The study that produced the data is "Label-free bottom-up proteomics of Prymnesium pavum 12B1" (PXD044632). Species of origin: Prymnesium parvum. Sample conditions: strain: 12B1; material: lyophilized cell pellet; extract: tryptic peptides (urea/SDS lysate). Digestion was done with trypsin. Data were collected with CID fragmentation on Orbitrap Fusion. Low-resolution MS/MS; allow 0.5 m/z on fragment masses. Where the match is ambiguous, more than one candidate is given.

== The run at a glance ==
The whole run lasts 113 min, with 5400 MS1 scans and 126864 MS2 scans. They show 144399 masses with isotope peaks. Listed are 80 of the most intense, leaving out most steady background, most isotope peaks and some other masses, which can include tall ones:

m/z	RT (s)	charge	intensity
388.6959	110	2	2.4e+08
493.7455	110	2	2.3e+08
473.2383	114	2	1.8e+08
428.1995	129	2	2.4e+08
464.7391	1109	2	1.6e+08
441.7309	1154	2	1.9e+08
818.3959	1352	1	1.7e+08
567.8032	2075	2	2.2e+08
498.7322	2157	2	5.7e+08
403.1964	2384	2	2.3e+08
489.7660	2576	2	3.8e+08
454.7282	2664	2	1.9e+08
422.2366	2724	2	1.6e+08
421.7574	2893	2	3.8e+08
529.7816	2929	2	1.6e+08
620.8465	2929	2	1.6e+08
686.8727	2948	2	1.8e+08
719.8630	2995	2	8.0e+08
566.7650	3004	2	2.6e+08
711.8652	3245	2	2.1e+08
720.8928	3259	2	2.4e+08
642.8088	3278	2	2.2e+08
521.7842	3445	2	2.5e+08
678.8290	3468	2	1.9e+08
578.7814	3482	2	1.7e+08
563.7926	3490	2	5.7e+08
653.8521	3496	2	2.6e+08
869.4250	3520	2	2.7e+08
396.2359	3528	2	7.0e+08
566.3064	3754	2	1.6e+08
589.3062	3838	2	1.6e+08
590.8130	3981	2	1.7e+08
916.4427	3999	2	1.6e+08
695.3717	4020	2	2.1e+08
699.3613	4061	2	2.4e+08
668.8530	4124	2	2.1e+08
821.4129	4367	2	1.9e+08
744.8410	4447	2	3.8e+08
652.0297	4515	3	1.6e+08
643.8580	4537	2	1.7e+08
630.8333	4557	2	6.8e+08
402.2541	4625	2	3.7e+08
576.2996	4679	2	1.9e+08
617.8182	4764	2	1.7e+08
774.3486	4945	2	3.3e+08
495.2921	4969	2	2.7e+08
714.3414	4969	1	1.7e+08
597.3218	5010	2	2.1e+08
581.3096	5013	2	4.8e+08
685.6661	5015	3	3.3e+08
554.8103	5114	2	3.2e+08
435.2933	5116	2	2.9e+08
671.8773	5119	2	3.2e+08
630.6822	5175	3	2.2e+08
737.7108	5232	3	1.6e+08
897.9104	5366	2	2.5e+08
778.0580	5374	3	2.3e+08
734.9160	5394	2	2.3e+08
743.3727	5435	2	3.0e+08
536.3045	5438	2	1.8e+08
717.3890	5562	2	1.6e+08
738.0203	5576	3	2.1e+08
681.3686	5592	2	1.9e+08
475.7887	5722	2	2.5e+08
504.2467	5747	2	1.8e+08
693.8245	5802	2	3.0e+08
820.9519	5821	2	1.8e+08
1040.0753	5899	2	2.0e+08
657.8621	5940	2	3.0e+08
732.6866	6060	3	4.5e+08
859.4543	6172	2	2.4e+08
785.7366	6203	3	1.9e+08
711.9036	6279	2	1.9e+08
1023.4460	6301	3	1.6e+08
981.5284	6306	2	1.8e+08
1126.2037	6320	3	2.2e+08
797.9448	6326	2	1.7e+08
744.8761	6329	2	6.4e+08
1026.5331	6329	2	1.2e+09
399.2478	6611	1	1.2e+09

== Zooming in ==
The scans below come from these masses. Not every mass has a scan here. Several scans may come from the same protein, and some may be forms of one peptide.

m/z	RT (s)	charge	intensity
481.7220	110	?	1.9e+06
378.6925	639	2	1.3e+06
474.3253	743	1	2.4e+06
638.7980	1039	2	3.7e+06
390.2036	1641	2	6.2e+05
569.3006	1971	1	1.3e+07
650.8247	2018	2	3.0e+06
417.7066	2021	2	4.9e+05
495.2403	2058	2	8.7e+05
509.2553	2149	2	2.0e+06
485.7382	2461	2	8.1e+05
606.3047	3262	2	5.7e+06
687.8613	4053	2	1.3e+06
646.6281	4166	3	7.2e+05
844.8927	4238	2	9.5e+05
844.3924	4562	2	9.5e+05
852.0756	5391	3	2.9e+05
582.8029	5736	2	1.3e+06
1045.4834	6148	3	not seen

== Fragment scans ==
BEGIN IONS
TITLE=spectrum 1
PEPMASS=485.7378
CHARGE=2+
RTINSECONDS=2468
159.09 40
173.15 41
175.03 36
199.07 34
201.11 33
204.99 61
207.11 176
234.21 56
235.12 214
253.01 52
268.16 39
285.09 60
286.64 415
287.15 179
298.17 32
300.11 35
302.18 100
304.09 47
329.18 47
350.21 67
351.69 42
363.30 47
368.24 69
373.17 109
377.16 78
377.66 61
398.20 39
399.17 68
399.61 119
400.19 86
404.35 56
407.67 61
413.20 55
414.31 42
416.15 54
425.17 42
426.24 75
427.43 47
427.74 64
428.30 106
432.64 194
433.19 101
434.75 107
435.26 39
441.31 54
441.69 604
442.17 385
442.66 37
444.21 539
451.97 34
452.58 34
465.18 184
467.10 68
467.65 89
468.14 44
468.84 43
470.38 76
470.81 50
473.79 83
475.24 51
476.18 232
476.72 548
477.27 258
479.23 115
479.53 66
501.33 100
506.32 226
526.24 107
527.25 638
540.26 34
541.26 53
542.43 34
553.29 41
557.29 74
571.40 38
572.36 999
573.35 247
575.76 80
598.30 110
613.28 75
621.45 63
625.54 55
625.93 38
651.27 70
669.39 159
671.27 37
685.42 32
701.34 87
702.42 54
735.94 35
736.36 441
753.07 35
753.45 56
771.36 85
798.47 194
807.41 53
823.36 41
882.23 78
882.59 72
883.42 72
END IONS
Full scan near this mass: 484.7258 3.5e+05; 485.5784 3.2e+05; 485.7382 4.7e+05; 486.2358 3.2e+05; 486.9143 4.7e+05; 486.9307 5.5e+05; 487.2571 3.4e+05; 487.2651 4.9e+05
Rank 1: WDAAPTPGR
Match probability: 0.65
Lower-ranked matches: another sequence or form (prob. 0.35)
Peak annotations: 302.18 (b2), 329.18 (y3), 373.17 (b3), 413.20 (y4-NH3), 426.24 (b4-H2O), 444.21 (b4), 476.72 (precursor-H2O^2), 527.25 (y5), 541.26 (b5), 598.30 (y6), 669.39 (y7)

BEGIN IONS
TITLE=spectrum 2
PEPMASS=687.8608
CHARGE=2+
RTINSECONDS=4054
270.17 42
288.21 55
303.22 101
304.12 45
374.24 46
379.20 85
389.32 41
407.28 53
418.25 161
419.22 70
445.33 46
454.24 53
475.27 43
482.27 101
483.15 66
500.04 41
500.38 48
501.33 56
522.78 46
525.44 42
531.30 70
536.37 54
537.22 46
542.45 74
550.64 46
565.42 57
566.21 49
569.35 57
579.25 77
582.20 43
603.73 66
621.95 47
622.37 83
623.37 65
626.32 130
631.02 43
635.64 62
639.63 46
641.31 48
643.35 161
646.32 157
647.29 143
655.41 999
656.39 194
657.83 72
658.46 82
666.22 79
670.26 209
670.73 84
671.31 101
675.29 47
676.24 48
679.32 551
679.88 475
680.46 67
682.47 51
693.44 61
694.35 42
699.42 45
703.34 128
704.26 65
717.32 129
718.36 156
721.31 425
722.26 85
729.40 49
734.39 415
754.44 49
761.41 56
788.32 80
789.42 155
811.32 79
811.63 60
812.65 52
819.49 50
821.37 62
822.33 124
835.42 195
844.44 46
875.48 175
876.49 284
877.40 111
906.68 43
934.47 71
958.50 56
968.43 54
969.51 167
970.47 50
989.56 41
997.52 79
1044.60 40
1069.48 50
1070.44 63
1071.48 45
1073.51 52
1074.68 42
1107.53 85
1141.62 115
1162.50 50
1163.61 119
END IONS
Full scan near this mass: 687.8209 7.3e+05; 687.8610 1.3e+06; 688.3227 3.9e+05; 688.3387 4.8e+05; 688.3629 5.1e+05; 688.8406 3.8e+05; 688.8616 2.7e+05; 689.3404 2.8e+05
Rank 1: VISSLSAADIDQR
Match probability: 0.90
Lower-ranked matches: none in contention
Peak annotations: 303.22 (y2), 418.25 (y3), 482.27 (b5-H2O), 500.38 (b5), 531.30 (y4), 569.35 (b6-H2O), 646.32 (y5), 658.46 (b7), 679.32 (precursor-H2O^2), 699.42 (y6-H2O), 717.32 (y6), 729.40 (b8), 788.32 (y7), 844.44 (b9), 875.48 (y8), 1044.60 (a11)

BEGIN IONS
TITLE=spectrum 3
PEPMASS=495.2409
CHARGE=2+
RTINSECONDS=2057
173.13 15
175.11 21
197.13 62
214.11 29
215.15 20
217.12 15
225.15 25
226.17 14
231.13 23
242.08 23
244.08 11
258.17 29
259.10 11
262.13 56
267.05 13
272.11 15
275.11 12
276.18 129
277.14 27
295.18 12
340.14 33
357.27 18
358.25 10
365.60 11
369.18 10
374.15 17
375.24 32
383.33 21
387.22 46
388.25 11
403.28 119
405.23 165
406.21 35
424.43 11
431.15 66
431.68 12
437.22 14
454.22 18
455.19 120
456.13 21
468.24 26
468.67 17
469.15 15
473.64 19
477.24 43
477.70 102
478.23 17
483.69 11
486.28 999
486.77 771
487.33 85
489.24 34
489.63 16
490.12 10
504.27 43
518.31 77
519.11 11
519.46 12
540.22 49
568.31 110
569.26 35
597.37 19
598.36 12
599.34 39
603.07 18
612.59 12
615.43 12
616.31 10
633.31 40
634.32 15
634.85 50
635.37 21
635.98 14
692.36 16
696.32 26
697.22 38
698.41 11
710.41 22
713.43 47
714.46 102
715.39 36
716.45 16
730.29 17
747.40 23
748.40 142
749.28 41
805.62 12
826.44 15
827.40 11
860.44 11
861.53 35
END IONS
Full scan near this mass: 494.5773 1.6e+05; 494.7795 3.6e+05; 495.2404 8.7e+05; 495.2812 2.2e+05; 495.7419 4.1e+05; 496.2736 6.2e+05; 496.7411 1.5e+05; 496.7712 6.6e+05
Rank 1: QIDDLEEK
Match probability: 0.99
Lower-ranked matches: none in contention
Peak annotations: 214.11 (a2), 225.15 (b2-NH3), 258.17 (y2-H2O), 276.18 (y2), 340.14 (b3-NH3), 387.22 (y3-H2O), 388.25 (y3-H2O+i), 405.23 (y3), 406.21 (y3+i), 455.19 (b4-NH3), 456.13 (b4-NH3+i), 486.28 (precursor-H2O^2), 518.31 (y4), 568.31 (b5-NH3), 569.26 (b5-NH3+i), 633.31 (y5), 634.32 (y5+i), 696.32 (b6-H2O), 714.46 (b6), 715.39 (b6+i), 748.40 (y6), 749.28 (y6+i), 861.53 (y7)

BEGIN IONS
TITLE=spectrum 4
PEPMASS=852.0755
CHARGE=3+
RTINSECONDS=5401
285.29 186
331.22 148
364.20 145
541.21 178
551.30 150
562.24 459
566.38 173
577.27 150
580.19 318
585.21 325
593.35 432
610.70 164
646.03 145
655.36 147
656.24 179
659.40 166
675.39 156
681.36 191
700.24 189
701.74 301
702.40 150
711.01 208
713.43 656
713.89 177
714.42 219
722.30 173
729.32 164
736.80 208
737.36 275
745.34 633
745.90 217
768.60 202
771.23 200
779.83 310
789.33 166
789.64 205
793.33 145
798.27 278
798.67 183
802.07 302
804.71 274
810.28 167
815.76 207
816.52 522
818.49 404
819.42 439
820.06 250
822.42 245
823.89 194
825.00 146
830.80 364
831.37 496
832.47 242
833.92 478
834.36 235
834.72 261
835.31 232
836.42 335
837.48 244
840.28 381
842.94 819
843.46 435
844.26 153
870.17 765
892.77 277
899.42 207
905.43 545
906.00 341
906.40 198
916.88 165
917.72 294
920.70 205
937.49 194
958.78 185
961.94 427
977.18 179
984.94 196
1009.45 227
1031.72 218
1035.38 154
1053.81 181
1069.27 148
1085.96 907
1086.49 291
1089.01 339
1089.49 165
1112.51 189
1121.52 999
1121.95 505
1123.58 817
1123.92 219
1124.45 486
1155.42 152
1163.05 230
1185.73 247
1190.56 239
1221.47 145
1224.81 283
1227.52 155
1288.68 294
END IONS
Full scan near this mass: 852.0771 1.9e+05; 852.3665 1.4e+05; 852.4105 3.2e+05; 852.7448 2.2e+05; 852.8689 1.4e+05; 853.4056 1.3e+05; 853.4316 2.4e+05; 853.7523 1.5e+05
Rank 1: AAGLATM(ox)IATM(ox)RPDIDNVDEYVR
Match probability: 0.99
Lower-ranked matches: none in contention
Peak annotations: 566.38 (y4), 681.36 (y5), 745.34 (b8), 745.90 (y12^2), 816.52 (b9), 819.42 (y13^2), 831.37 (b16^2), 870.17 (y14^2), 899.42 (b10-H2O), 905.43 (y15^2), 937.49 (b18^2), 961.94 (y16^2), 1009.45 (y8), 1085.96 (y18^2), 1121.52 (y19^2), 1190.56 (b22^2)

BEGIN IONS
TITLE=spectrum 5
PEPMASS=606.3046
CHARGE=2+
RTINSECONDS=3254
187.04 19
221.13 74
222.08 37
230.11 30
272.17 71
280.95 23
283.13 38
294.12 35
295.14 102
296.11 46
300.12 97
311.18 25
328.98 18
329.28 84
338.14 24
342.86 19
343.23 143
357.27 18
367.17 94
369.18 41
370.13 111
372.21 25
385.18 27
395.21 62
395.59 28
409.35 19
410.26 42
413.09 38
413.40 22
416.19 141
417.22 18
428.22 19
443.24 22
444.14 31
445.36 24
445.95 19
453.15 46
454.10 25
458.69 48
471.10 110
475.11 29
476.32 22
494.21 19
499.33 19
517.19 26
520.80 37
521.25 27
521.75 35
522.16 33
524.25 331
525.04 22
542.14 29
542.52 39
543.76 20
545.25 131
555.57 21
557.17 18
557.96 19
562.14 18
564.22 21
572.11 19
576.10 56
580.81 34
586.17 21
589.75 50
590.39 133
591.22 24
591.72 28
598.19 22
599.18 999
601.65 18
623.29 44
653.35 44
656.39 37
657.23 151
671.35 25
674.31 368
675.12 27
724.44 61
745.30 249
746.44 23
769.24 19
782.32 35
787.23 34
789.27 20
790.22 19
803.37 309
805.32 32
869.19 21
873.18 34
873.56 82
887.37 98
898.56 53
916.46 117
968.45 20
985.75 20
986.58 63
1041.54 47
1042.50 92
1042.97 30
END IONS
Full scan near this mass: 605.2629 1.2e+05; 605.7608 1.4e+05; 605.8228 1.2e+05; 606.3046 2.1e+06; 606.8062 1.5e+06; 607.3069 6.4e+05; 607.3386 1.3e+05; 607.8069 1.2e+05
Rank 1: not identified

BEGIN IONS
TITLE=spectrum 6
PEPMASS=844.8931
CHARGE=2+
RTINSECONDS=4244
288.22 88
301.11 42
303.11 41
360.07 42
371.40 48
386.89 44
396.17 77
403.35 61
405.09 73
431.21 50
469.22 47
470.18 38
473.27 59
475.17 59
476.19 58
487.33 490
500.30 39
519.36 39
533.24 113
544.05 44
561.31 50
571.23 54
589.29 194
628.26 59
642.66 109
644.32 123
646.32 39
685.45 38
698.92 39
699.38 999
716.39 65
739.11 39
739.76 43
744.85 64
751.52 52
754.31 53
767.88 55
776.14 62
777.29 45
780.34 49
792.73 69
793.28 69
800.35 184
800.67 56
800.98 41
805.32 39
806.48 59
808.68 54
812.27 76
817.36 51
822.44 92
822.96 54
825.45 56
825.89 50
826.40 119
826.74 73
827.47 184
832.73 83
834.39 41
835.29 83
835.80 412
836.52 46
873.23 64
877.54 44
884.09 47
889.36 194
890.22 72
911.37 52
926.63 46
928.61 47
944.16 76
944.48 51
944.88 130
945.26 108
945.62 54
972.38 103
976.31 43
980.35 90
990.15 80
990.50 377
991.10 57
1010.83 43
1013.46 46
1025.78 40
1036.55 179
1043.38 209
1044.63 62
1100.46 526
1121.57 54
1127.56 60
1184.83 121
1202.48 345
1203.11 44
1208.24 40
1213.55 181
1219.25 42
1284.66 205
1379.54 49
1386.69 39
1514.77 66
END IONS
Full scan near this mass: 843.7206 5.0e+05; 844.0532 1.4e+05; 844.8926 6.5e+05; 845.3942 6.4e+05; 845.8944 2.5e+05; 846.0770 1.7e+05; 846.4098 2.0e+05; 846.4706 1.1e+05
Rank 1: ADAFALGDQTPDPSQR
Match probability: 0.99
Lower-ranked matches: none in contention
Peak annotations: 303.11 (y2), 405.09 (b4), 469.22 (y4-H2O), 476.19 (b5), 487.33 (y4), 561.31 (a6), 571.23 (b6-H2O), 589.29 (b6), 628.26 (b7-H2O), 642.66 (y12^2), 646.32 (b7), 699.38 (y6), 800.35 (y7), 835.80 (precursor-H2O^2), 889.36 (b9), 890.22 (b9+i), 911.37 (y8-NH3), 972.38 (b10-H2O), 990.50 (b10), 1043.38 (y9), 1100.46 (y10), 1202.48 (b12), 1213.55 (y11), 1284.66 (y12), 1386.69 (b14), 1514.77 (b15)

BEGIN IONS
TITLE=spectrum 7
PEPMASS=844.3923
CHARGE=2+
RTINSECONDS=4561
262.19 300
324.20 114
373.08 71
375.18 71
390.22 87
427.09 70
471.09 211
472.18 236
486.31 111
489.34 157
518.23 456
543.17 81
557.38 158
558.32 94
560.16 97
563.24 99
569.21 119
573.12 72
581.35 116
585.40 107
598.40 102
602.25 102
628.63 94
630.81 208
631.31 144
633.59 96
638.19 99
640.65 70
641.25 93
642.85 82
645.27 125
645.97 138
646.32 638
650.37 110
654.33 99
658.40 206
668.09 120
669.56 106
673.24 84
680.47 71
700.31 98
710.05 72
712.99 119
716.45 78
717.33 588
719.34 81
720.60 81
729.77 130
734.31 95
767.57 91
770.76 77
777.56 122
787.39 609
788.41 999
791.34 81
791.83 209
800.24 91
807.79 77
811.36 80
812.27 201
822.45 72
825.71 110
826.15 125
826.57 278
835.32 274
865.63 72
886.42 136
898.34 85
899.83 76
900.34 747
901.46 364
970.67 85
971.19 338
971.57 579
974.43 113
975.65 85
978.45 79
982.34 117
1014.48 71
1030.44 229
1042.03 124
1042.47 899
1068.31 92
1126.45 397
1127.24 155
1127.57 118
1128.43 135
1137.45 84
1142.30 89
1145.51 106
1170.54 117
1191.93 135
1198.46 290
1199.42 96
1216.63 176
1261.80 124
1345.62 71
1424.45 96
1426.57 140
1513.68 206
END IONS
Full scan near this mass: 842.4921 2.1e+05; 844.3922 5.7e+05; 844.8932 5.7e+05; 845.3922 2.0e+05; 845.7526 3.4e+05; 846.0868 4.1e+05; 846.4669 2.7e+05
Rank 1: (ac)-SAGDVDAEIAAQQQSR
Match probability: 0.98
Lower-ranked matches: none in contention
Peak annotations: 262.19 (y2), 373.08 (b4), 390.22 (y3), 472.18 (b5), 518.23 (y4), 569.21 (b6-H2O), 646.32 (y5), 658.40 (b7 or y12^2), 700.31 (y6-NH3), 717.33 (y6), 787.39 (b8), 788.41 (y7), 835.32 (precursor-H2O^2), 900.34 (b9), 901.46 (y8), 971.57 (b10), 1014.48 (a11), 1030.44 (y9), 1042.47 (b11), 1170.54 (b12), 1216.63 (y11), 1426.57 (b14), 1513.68 (b15)

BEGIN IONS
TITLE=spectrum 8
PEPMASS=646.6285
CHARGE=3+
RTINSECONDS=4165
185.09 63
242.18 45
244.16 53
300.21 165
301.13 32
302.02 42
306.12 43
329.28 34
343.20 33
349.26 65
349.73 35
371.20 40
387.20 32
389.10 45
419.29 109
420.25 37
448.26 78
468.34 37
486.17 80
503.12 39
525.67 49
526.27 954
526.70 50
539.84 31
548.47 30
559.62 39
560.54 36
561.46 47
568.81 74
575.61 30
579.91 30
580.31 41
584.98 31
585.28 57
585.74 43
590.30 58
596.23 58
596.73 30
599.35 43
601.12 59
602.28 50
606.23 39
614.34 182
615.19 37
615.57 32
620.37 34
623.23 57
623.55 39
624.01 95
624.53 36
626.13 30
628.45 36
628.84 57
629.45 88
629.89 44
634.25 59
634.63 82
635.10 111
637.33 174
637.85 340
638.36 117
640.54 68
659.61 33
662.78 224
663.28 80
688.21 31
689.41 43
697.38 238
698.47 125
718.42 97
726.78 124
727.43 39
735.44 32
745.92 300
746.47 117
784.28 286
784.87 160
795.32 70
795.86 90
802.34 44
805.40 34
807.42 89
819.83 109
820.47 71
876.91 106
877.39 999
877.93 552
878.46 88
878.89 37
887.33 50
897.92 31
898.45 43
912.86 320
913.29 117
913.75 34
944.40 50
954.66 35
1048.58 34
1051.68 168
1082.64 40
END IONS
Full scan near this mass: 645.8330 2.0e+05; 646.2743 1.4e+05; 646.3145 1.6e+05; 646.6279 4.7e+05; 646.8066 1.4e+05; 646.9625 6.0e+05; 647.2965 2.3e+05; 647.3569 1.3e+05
Rank 1: LADADQGMGYDHNYVLR
Match probability: 0.99
Lower-ranked matches: none in contention
Peak annotations: 185.09 (b2), 300.21 (b3), 371.20 (b4), 387.20 (y3), 486.17 (b5), 614.34 (b6), 615.19 (b6+i), 634.63 (y10^2), 637.85 (b12^2), 662.78 (y11^2), 726.78 (y12^2), 802.34 (b8), 819.83 (y14^2), 877.39 (y15^2), 912.86 (y16^2)

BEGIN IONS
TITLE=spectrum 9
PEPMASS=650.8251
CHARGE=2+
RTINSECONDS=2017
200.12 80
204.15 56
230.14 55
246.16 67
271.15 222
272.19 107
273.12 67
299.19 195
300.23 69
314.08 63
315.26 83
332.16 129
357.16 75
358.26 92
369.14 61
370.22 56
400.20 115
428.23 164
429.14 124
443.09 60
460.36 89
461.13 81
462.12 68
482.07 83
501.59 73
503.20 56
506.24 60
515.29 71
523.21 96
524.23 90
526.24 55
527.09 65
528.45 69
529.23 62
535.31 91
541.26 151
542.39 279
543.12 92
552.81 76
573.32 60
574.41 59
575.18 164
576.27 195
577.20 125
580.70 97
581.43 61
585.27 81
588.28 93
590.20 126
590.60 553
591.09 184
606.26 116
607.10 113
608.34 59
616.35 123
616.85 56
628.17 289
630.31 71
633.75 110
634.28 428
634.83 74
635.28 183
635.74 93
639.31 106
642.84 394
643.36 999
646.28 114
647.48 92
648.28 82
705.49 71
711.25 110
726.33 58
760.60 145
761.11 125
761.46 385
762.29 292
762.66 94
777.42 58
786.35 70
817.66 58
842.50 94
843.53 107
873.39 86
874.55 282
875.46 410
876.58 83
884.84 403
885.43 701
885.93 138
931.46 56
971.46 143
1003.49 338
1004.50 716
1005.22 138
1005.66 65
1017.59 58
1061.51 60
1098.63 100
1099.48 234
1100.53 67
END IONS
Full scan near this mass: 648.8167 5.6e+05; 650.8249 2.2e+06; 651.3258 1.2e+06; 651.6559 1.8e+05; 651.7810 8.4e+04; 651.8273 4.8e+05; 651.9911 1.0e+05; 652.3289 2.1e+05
Rank 1: AAGVELNADQQGK
Match probability: 0.90
Lower-ranked matches: none in contention
Peak annotations: 200.12 (b3), 204.15 (y2), 271.15 (a4), 299.19 (b4), 332.16 (y3), 400.20 (a5), 428.23 (b5), 460.36 (y4), 523.21 (b6-H2O), 541.26 (b6), 575.18 (y5), 646.28 (y6), 726.33 (b8), 873.39 (y8)

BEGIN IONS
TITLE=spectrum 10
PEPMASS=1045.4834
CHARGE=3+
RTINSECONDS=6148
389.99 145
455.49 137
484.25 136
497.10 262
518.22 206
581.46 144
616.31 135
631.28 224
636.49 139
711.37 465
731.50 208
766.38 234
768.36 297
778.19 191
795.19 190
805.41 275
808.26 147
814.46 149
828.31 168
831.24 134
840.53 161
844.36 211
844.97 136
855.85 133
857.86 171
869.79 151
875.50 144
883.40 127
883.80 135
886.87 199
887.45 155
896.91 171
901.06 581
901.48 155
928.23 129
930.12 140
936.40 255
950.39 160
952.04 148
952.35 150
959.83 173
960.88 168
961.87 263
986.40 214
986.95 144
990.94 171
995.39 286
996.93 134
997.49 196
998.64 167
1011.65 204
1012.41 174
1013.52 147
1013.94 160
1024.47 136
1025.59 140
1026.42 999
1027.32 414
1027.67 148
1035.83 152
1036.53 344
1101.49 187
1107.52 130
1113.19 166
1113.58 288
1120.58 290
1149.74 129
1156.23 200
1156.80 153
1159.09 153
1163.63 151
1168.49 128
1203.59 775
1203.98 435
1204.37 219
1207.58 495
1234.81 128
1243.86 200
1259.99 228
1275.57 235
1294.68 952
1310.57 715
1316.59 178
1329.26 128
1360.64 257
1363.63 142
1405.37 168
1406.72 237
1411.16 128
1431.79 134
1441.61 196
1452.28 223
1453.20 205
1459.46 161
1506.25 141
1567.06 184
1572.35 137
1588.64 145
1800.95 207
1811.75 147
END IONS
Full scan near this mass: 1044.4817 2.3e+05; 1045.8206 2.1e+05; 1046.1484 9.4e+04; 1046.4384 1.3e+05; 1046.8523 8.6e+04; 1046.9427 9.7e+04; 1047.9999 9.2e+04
Rank 1: GTAGEVTLGFDDAKPYVDGQSPYFGC(cam)VAGR
Match probability: 0.90
Lower-ranked matches: none in contention
Peak annotations: 616.31 (b7), 711.37 (b8-H2O), 766.38 (y7), 768.36 (b9-H2O), 886.87 (y16^2), 986.40 (y18^2), 1011.65 (b20^2), 1026.42 (y9), 1027.32 (y9+i), 1101.49 (y20^2), 1113.58 (y10), 1163.63 (b12), 1203.59 (y22^2), 1259.99 (y23^2), 1310.57 (y24^2), 1452.28 (b28^2)

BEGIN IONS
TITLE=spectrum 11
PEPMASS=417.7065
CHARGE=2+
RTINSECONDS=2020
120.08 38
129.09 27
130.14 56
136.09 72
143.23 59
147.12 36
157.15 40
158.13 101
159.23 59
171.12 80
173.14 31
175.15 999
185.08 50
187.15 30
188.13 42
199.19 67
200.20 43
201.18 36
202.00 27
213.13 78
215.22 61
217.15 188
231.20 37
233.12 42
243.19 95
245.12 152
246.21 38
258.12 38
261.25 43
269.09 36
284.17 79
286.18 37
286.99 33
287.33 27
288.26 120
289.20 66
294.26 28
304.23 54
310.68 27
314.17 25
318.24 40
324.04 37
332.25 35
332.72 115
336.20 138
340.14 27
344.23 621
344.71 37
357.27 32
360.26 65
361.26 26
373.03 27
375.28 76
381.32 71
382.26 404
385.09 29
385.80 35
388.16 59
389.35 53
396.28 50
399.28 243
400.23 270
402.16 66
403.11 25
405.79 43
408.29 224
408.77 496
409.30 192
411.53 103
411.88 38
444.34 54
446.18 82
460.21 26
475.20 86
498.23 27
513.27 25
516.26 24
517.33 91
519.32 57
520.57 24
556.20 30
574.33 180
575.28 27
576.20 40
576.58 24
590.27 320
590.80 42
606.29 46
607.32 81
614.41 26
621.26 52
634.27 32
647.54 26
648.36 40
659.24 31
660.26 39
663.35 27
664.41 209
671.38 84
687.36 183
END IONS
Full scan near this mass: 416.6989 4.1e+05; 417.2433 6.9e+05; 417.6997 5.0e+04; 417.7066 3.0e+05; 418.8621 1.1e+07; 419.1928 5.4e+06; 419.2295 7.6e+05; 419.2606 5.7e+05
Rank 1: FPDSVNR
Match probability: 0.85
Lower-ranked matches: another sequence or form (prob. 0.15)
Peak annotations: 157.15 (y1-H2O), 158.13 (y1-NH3), 175.15 (y1), 217.15 (a2), 245.12 (b2), 289.20 (y2), 344.23 (y6^2), 388.16 (y3), 408.77 (precursor-H2O^2), 475.20 (y4), 590.27 (y5), 660.26 (b6), 687.36 (y6)

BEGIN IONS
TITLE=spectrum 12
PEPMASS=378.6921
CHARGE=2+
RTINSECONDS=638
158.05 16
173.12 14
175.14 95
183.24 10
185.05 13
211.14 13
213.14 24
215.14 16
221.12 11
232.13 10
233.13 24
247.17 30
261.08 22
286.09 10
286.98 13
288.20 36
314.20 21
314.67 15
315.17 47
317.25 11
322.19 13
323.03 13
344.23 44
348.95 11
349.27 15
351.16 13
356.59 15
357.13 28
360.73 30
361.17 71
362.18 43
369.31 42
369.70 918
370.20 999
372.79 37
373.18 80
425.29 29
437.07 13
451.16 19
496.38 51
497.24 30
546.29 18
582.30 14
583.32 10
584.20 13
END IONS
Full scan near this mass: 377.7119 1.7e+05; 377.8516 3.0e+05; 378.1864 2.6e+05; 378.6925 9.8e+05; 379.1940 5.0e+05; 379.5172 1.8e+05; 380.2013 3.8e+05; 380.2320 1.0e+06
Rank 1: no peptide assigned

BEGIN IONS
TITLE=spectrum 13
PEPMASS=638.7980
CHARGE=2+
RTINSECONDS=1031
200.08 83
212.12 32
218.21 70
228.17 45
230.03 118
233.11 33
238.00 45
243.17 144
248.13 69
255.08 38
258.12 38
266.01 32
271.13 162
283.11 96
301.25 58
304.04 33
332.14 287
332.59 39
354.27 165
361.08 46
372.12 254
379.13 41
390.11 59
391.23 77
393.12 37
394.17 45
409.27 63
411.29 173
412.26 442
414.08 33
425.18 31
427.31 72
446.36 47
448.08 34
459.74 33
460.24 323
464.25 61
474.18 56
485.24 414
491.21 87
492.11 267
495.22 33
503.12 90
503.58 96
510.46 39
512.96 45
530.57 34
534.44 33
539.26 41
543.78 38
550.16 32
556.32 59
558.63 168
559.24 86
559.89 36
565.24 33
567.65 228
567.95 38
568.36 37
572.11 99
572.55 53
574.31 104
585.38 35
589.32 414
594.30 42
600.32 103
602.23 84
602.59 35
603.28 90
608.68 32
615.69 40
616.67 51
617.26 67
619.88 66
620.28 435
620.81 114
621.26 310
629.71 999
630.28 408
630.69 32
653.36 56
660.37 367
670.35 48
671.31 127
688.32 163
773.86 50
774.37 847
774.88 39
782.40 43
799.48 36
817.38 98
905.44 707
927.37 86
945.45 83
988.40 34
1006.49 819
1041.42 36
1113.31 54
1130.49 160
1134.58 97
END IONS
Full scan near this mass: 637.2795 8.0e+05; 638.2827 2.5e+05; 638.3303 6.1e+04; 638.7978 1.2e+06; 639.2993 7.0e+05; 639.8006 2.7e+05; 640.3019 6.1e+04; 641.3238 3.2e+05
Rank 1: AAGATMNAEQNAK
Match probability: 0.99
Lower-ranked matches: none in contention
Peak annotations: 200.08 (b3), 218.21 (y2), 243.17 (a4), 271.13 (b4), 332.14 (y3), 354.27 (b5-H2O), 372.12 (b5), 460.24 (y4), 485.24 (b6-H2O), 503.12 (b6), 539.26 (y10^2), 589.32 (y5), 600.32 (b7-NH3), 603.28 (y12^2), 617.26 (b7), 629.71 (precursor-H2O^2), 660.37 (y6), 670.35 (b8-H2O), 671.31 (b8-NH3), 688.32 (b8), 774.37 (y7), 817.38 (b9), 905.44 (y8), 927.37 (b10-H2O), 945.45 (b10), 988.40 (y9-H2O), 1006.49 (y9), 1041.42 (b11-H2O), 1130.49 (b12), 1134.58 (y11)

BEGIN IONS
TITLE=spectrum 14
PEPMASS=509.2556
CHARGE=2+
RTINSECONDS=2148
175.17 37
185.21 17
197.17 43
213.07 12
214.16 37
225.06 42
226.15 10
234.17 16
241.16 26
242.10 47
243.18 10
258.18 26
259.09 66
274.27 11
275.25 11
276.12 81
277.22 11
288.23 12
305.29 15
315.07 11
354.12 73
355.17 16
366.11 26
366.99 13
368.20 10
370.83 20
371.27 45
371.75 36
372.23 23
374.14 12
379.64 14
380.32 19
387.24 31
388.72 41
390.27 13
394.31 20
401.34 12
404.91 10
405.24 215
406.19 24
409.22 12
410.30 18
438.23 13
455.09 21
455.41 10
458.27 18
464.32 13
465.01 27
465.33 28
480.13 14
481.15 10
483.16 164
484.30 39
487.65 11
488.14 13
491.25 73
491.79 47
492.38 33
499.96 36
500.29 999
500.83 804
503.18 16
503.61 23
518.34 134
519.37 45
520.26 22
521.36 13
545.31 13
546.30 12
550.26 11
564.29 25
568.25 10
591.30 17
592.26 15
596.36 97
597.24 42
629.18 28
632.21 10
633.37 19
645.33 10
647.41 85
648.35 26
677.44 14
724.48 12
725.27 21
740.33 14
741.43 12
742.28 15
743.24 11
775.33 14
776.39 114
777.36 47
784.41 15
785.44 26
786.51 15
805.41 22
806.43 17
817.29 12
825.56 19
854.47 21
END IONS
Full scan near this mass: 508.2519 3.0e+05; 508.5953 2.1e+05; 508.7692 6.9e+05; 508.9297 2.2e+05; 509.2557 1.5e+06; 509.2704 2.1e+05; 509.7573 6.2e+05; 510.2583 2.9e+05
Rank 1: QIEELEEK
Match probability: 0.99
Lower-ranked matches: none in contention
Peak annotations: 214.16 (a2), 225.06 (b2-NH3), 242.10 (b2), 258.18 (y2-H2O), 276.12 (y2), 354.12 (b3-NH3), 355.17 (b3-NH3+i), 371.27 (b3), 387.24 (y3-H2O), 388.72 (y6^2), 405.24 (y3), 406.19 (y3+i), 483.16 (b4-NH3), 484.30 (b4-NH3+i), 518.34 (y4), 519.37 (y4+i), 596.36 (b5-NH3), 597.24 (b5-NH3+i), 647.41 (y5), 648.35 (y5+i), 725.27 (b6-NH3), 776.39 (y6), 777.36 (y6+i), 854.47 (b7-NH3)

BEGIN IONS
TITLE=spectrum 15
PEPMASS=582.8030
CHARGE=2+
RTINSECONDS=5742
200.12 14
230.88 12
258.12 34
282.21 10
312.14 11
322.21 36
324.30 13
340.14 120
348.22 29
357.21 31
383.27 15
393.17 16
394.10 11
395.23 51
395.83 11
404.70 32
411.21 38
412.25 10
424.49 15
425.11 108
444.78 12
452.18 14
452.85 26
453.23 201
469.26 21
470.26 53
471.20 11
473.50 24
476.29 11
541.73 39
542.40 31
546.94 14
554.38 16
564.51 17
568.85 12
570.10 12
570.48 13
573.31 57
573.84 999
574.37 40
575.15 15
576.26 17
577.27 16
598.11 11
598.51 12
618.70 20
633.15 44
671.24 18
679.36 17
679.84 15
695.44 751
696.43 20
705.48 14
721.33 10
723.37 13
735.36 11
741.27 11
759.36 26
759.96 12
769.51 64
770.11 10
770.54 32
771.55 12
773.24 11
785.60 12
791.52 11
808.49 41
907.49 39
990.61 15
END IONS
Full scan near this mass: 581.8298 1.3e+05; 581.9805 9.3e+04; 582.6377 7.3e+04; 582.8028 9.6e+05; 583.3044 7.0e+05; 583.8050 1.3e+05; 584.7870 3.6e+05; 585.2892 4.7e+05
Rank 1: QEVLPEFFR
Match probability: 0.99
Lower-ranked matches: none in contention
Peak annotations: 258.12 (b2), 322.21 (y2), 340.14 (b3-NH3), 348.22 (y5^2), 357.21 (b3), 404.70 (y6^2), 453.23 (b4-NH3), 469.26 (y3), 470.26 (b4), 471.20 (b4+i), 573.84 (precursor-H2O^2), 695.44 (y5), 808.49 (y6), 907.49 (y7)

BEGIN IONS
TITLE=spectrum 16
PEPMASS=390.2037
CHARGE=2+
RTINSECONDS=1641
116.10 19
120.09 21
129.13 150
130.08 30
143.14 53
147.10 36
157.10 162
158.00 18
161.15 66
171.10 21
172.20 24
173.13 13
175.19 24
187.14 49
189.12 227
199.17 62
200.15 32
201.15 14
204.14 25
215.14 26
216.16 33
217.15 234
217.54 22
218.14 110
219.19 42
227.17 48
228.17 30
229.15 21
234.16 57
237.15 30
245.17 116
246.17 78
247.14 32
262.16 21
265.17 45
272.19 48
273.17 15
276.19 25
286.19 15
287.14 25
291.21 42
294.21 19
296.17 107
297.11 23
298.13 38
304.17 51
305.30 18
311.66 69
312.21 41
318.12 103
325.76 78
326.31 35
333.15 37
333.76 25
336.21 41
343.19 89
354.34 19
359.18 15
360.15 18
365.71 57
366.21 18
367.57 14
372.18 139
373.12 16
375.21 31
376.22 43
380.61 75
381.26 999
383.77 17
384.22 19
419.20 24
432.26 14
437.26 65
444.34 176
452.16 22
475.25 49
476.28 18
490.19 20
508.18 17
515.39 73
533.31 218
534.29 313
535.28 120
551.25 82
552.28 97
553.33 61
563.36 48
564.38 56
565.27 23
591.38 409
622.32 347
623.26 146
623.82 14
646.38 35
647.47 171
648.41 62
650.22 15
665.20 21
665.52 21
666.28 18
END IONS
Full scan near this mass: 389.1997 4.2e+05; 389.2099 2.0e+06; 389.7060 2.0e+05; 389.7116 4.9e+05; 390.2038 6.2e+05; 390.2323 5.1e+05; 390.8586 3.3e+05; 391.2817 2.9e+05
Rank 1: STFTAPR
Match probability: 0.90
Lower-ranked matches: none in contention
Peak annotations: 120.09 (immonium F), 157.10 (y1-H2O), 161.15 (a2), 171.10 (b2-H2O), 175.19 (y1), 189.12 (b2), 272.19 (y2), 296.17 (y5^2), 318.12 (b3-H2O), 336.21 (b3), 343.19 (y3), 381.26 (precursor-H2O^2), 419.20 (b4-H2O), 437.26 (b4), 444.34 (y4), 591.38 (y5)

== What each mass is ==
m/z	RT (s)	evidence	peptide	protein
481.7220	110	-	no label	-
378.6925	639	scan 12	no label	-
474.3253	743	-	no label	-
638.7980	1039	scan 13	AAGATMNAEQNAK	WIBG Mago-binding domain-containing protein (A0AB34IFY5)
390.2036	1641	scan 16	STFTAPR	TOG domain-containing protein (A0AB34JNA8)
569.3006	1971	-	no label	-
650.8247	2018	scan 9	AAGVELNADQQGK	WIBG Mago-binding domain-containing protein (A0AB34IFY5)
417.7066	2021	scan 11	FPDSVNR	Aldose 1-epimerase (A0AB34K8D9)
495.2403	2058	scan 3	QIDDLEEK	WIBG Mago-binding domain-containing protein (A0AB34IFY5)
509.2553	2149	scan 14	QIEELEEK	WIBG Mago-binding domain-containing protein (A0AB34IFY5)
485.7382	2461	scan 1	WDAAPTPGR (uncertain)	TOG domain-containing protein (A0AB34JNA8), if the peptide is right
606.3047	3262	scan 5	no label	-
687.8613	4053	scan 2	VISSLSAADIDQR	TOG domain-containing protein (A0AB34JNA8)
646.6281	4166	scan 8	LADADQGMGYDHNYVLR	Aldose 1-epimerase (A0AB34K8D9)
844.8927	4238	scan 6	ADAFALGDQTPDPSQR	TOG domain-containing protein (A0AB34JNA8)
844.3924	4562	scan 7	(ac)-SAGDVDAEIAAQQQSR	TOG domain-containing protein (A0AB34JNA8)
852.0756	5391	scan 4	AAGLATM(ox)IATM(ox)RPDIDNVDEYVR	TOG domain-containing protein (A0AB34JNA8)
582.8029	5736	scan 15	QEVLPEFFR	TOG domain-containing protein (A0AB34JNA8)
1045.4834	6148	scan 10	GTAGEVTLGFDDAKPYVDGQSPYFGC(cam)VAGR	Aldose 1-epimerase (A0AB34K8D9)

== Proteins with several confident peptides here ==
- Scans 2, 4, 6, 7, 15 and 16: 6 peptides of TOG domain-containing protein (AB1Y20_017393, A0AB34JNA8). These scans cover residues 2-17, 62-68, 111-126, 720-742, 925-933 and 992-1004 of its 1422 residues. Scan 1 may belong here too.
- Scans 3, 9, 13 and 14: 4 peptides of WIBG Mago-binding domain-containing protein (AB1Y20_016463, A0AB34IFY5). These scans cover residues 163-170, 172-184, 219-226 and 228-240 of its 260 residues.
- Scans 8, 10 and 11: 3 peptides of Aldose 1-epimerase (AB1Y20_010076, A0AB34K8D9). These scans cover residues 77-106, 266-282 and 345-351 of its 376 residues.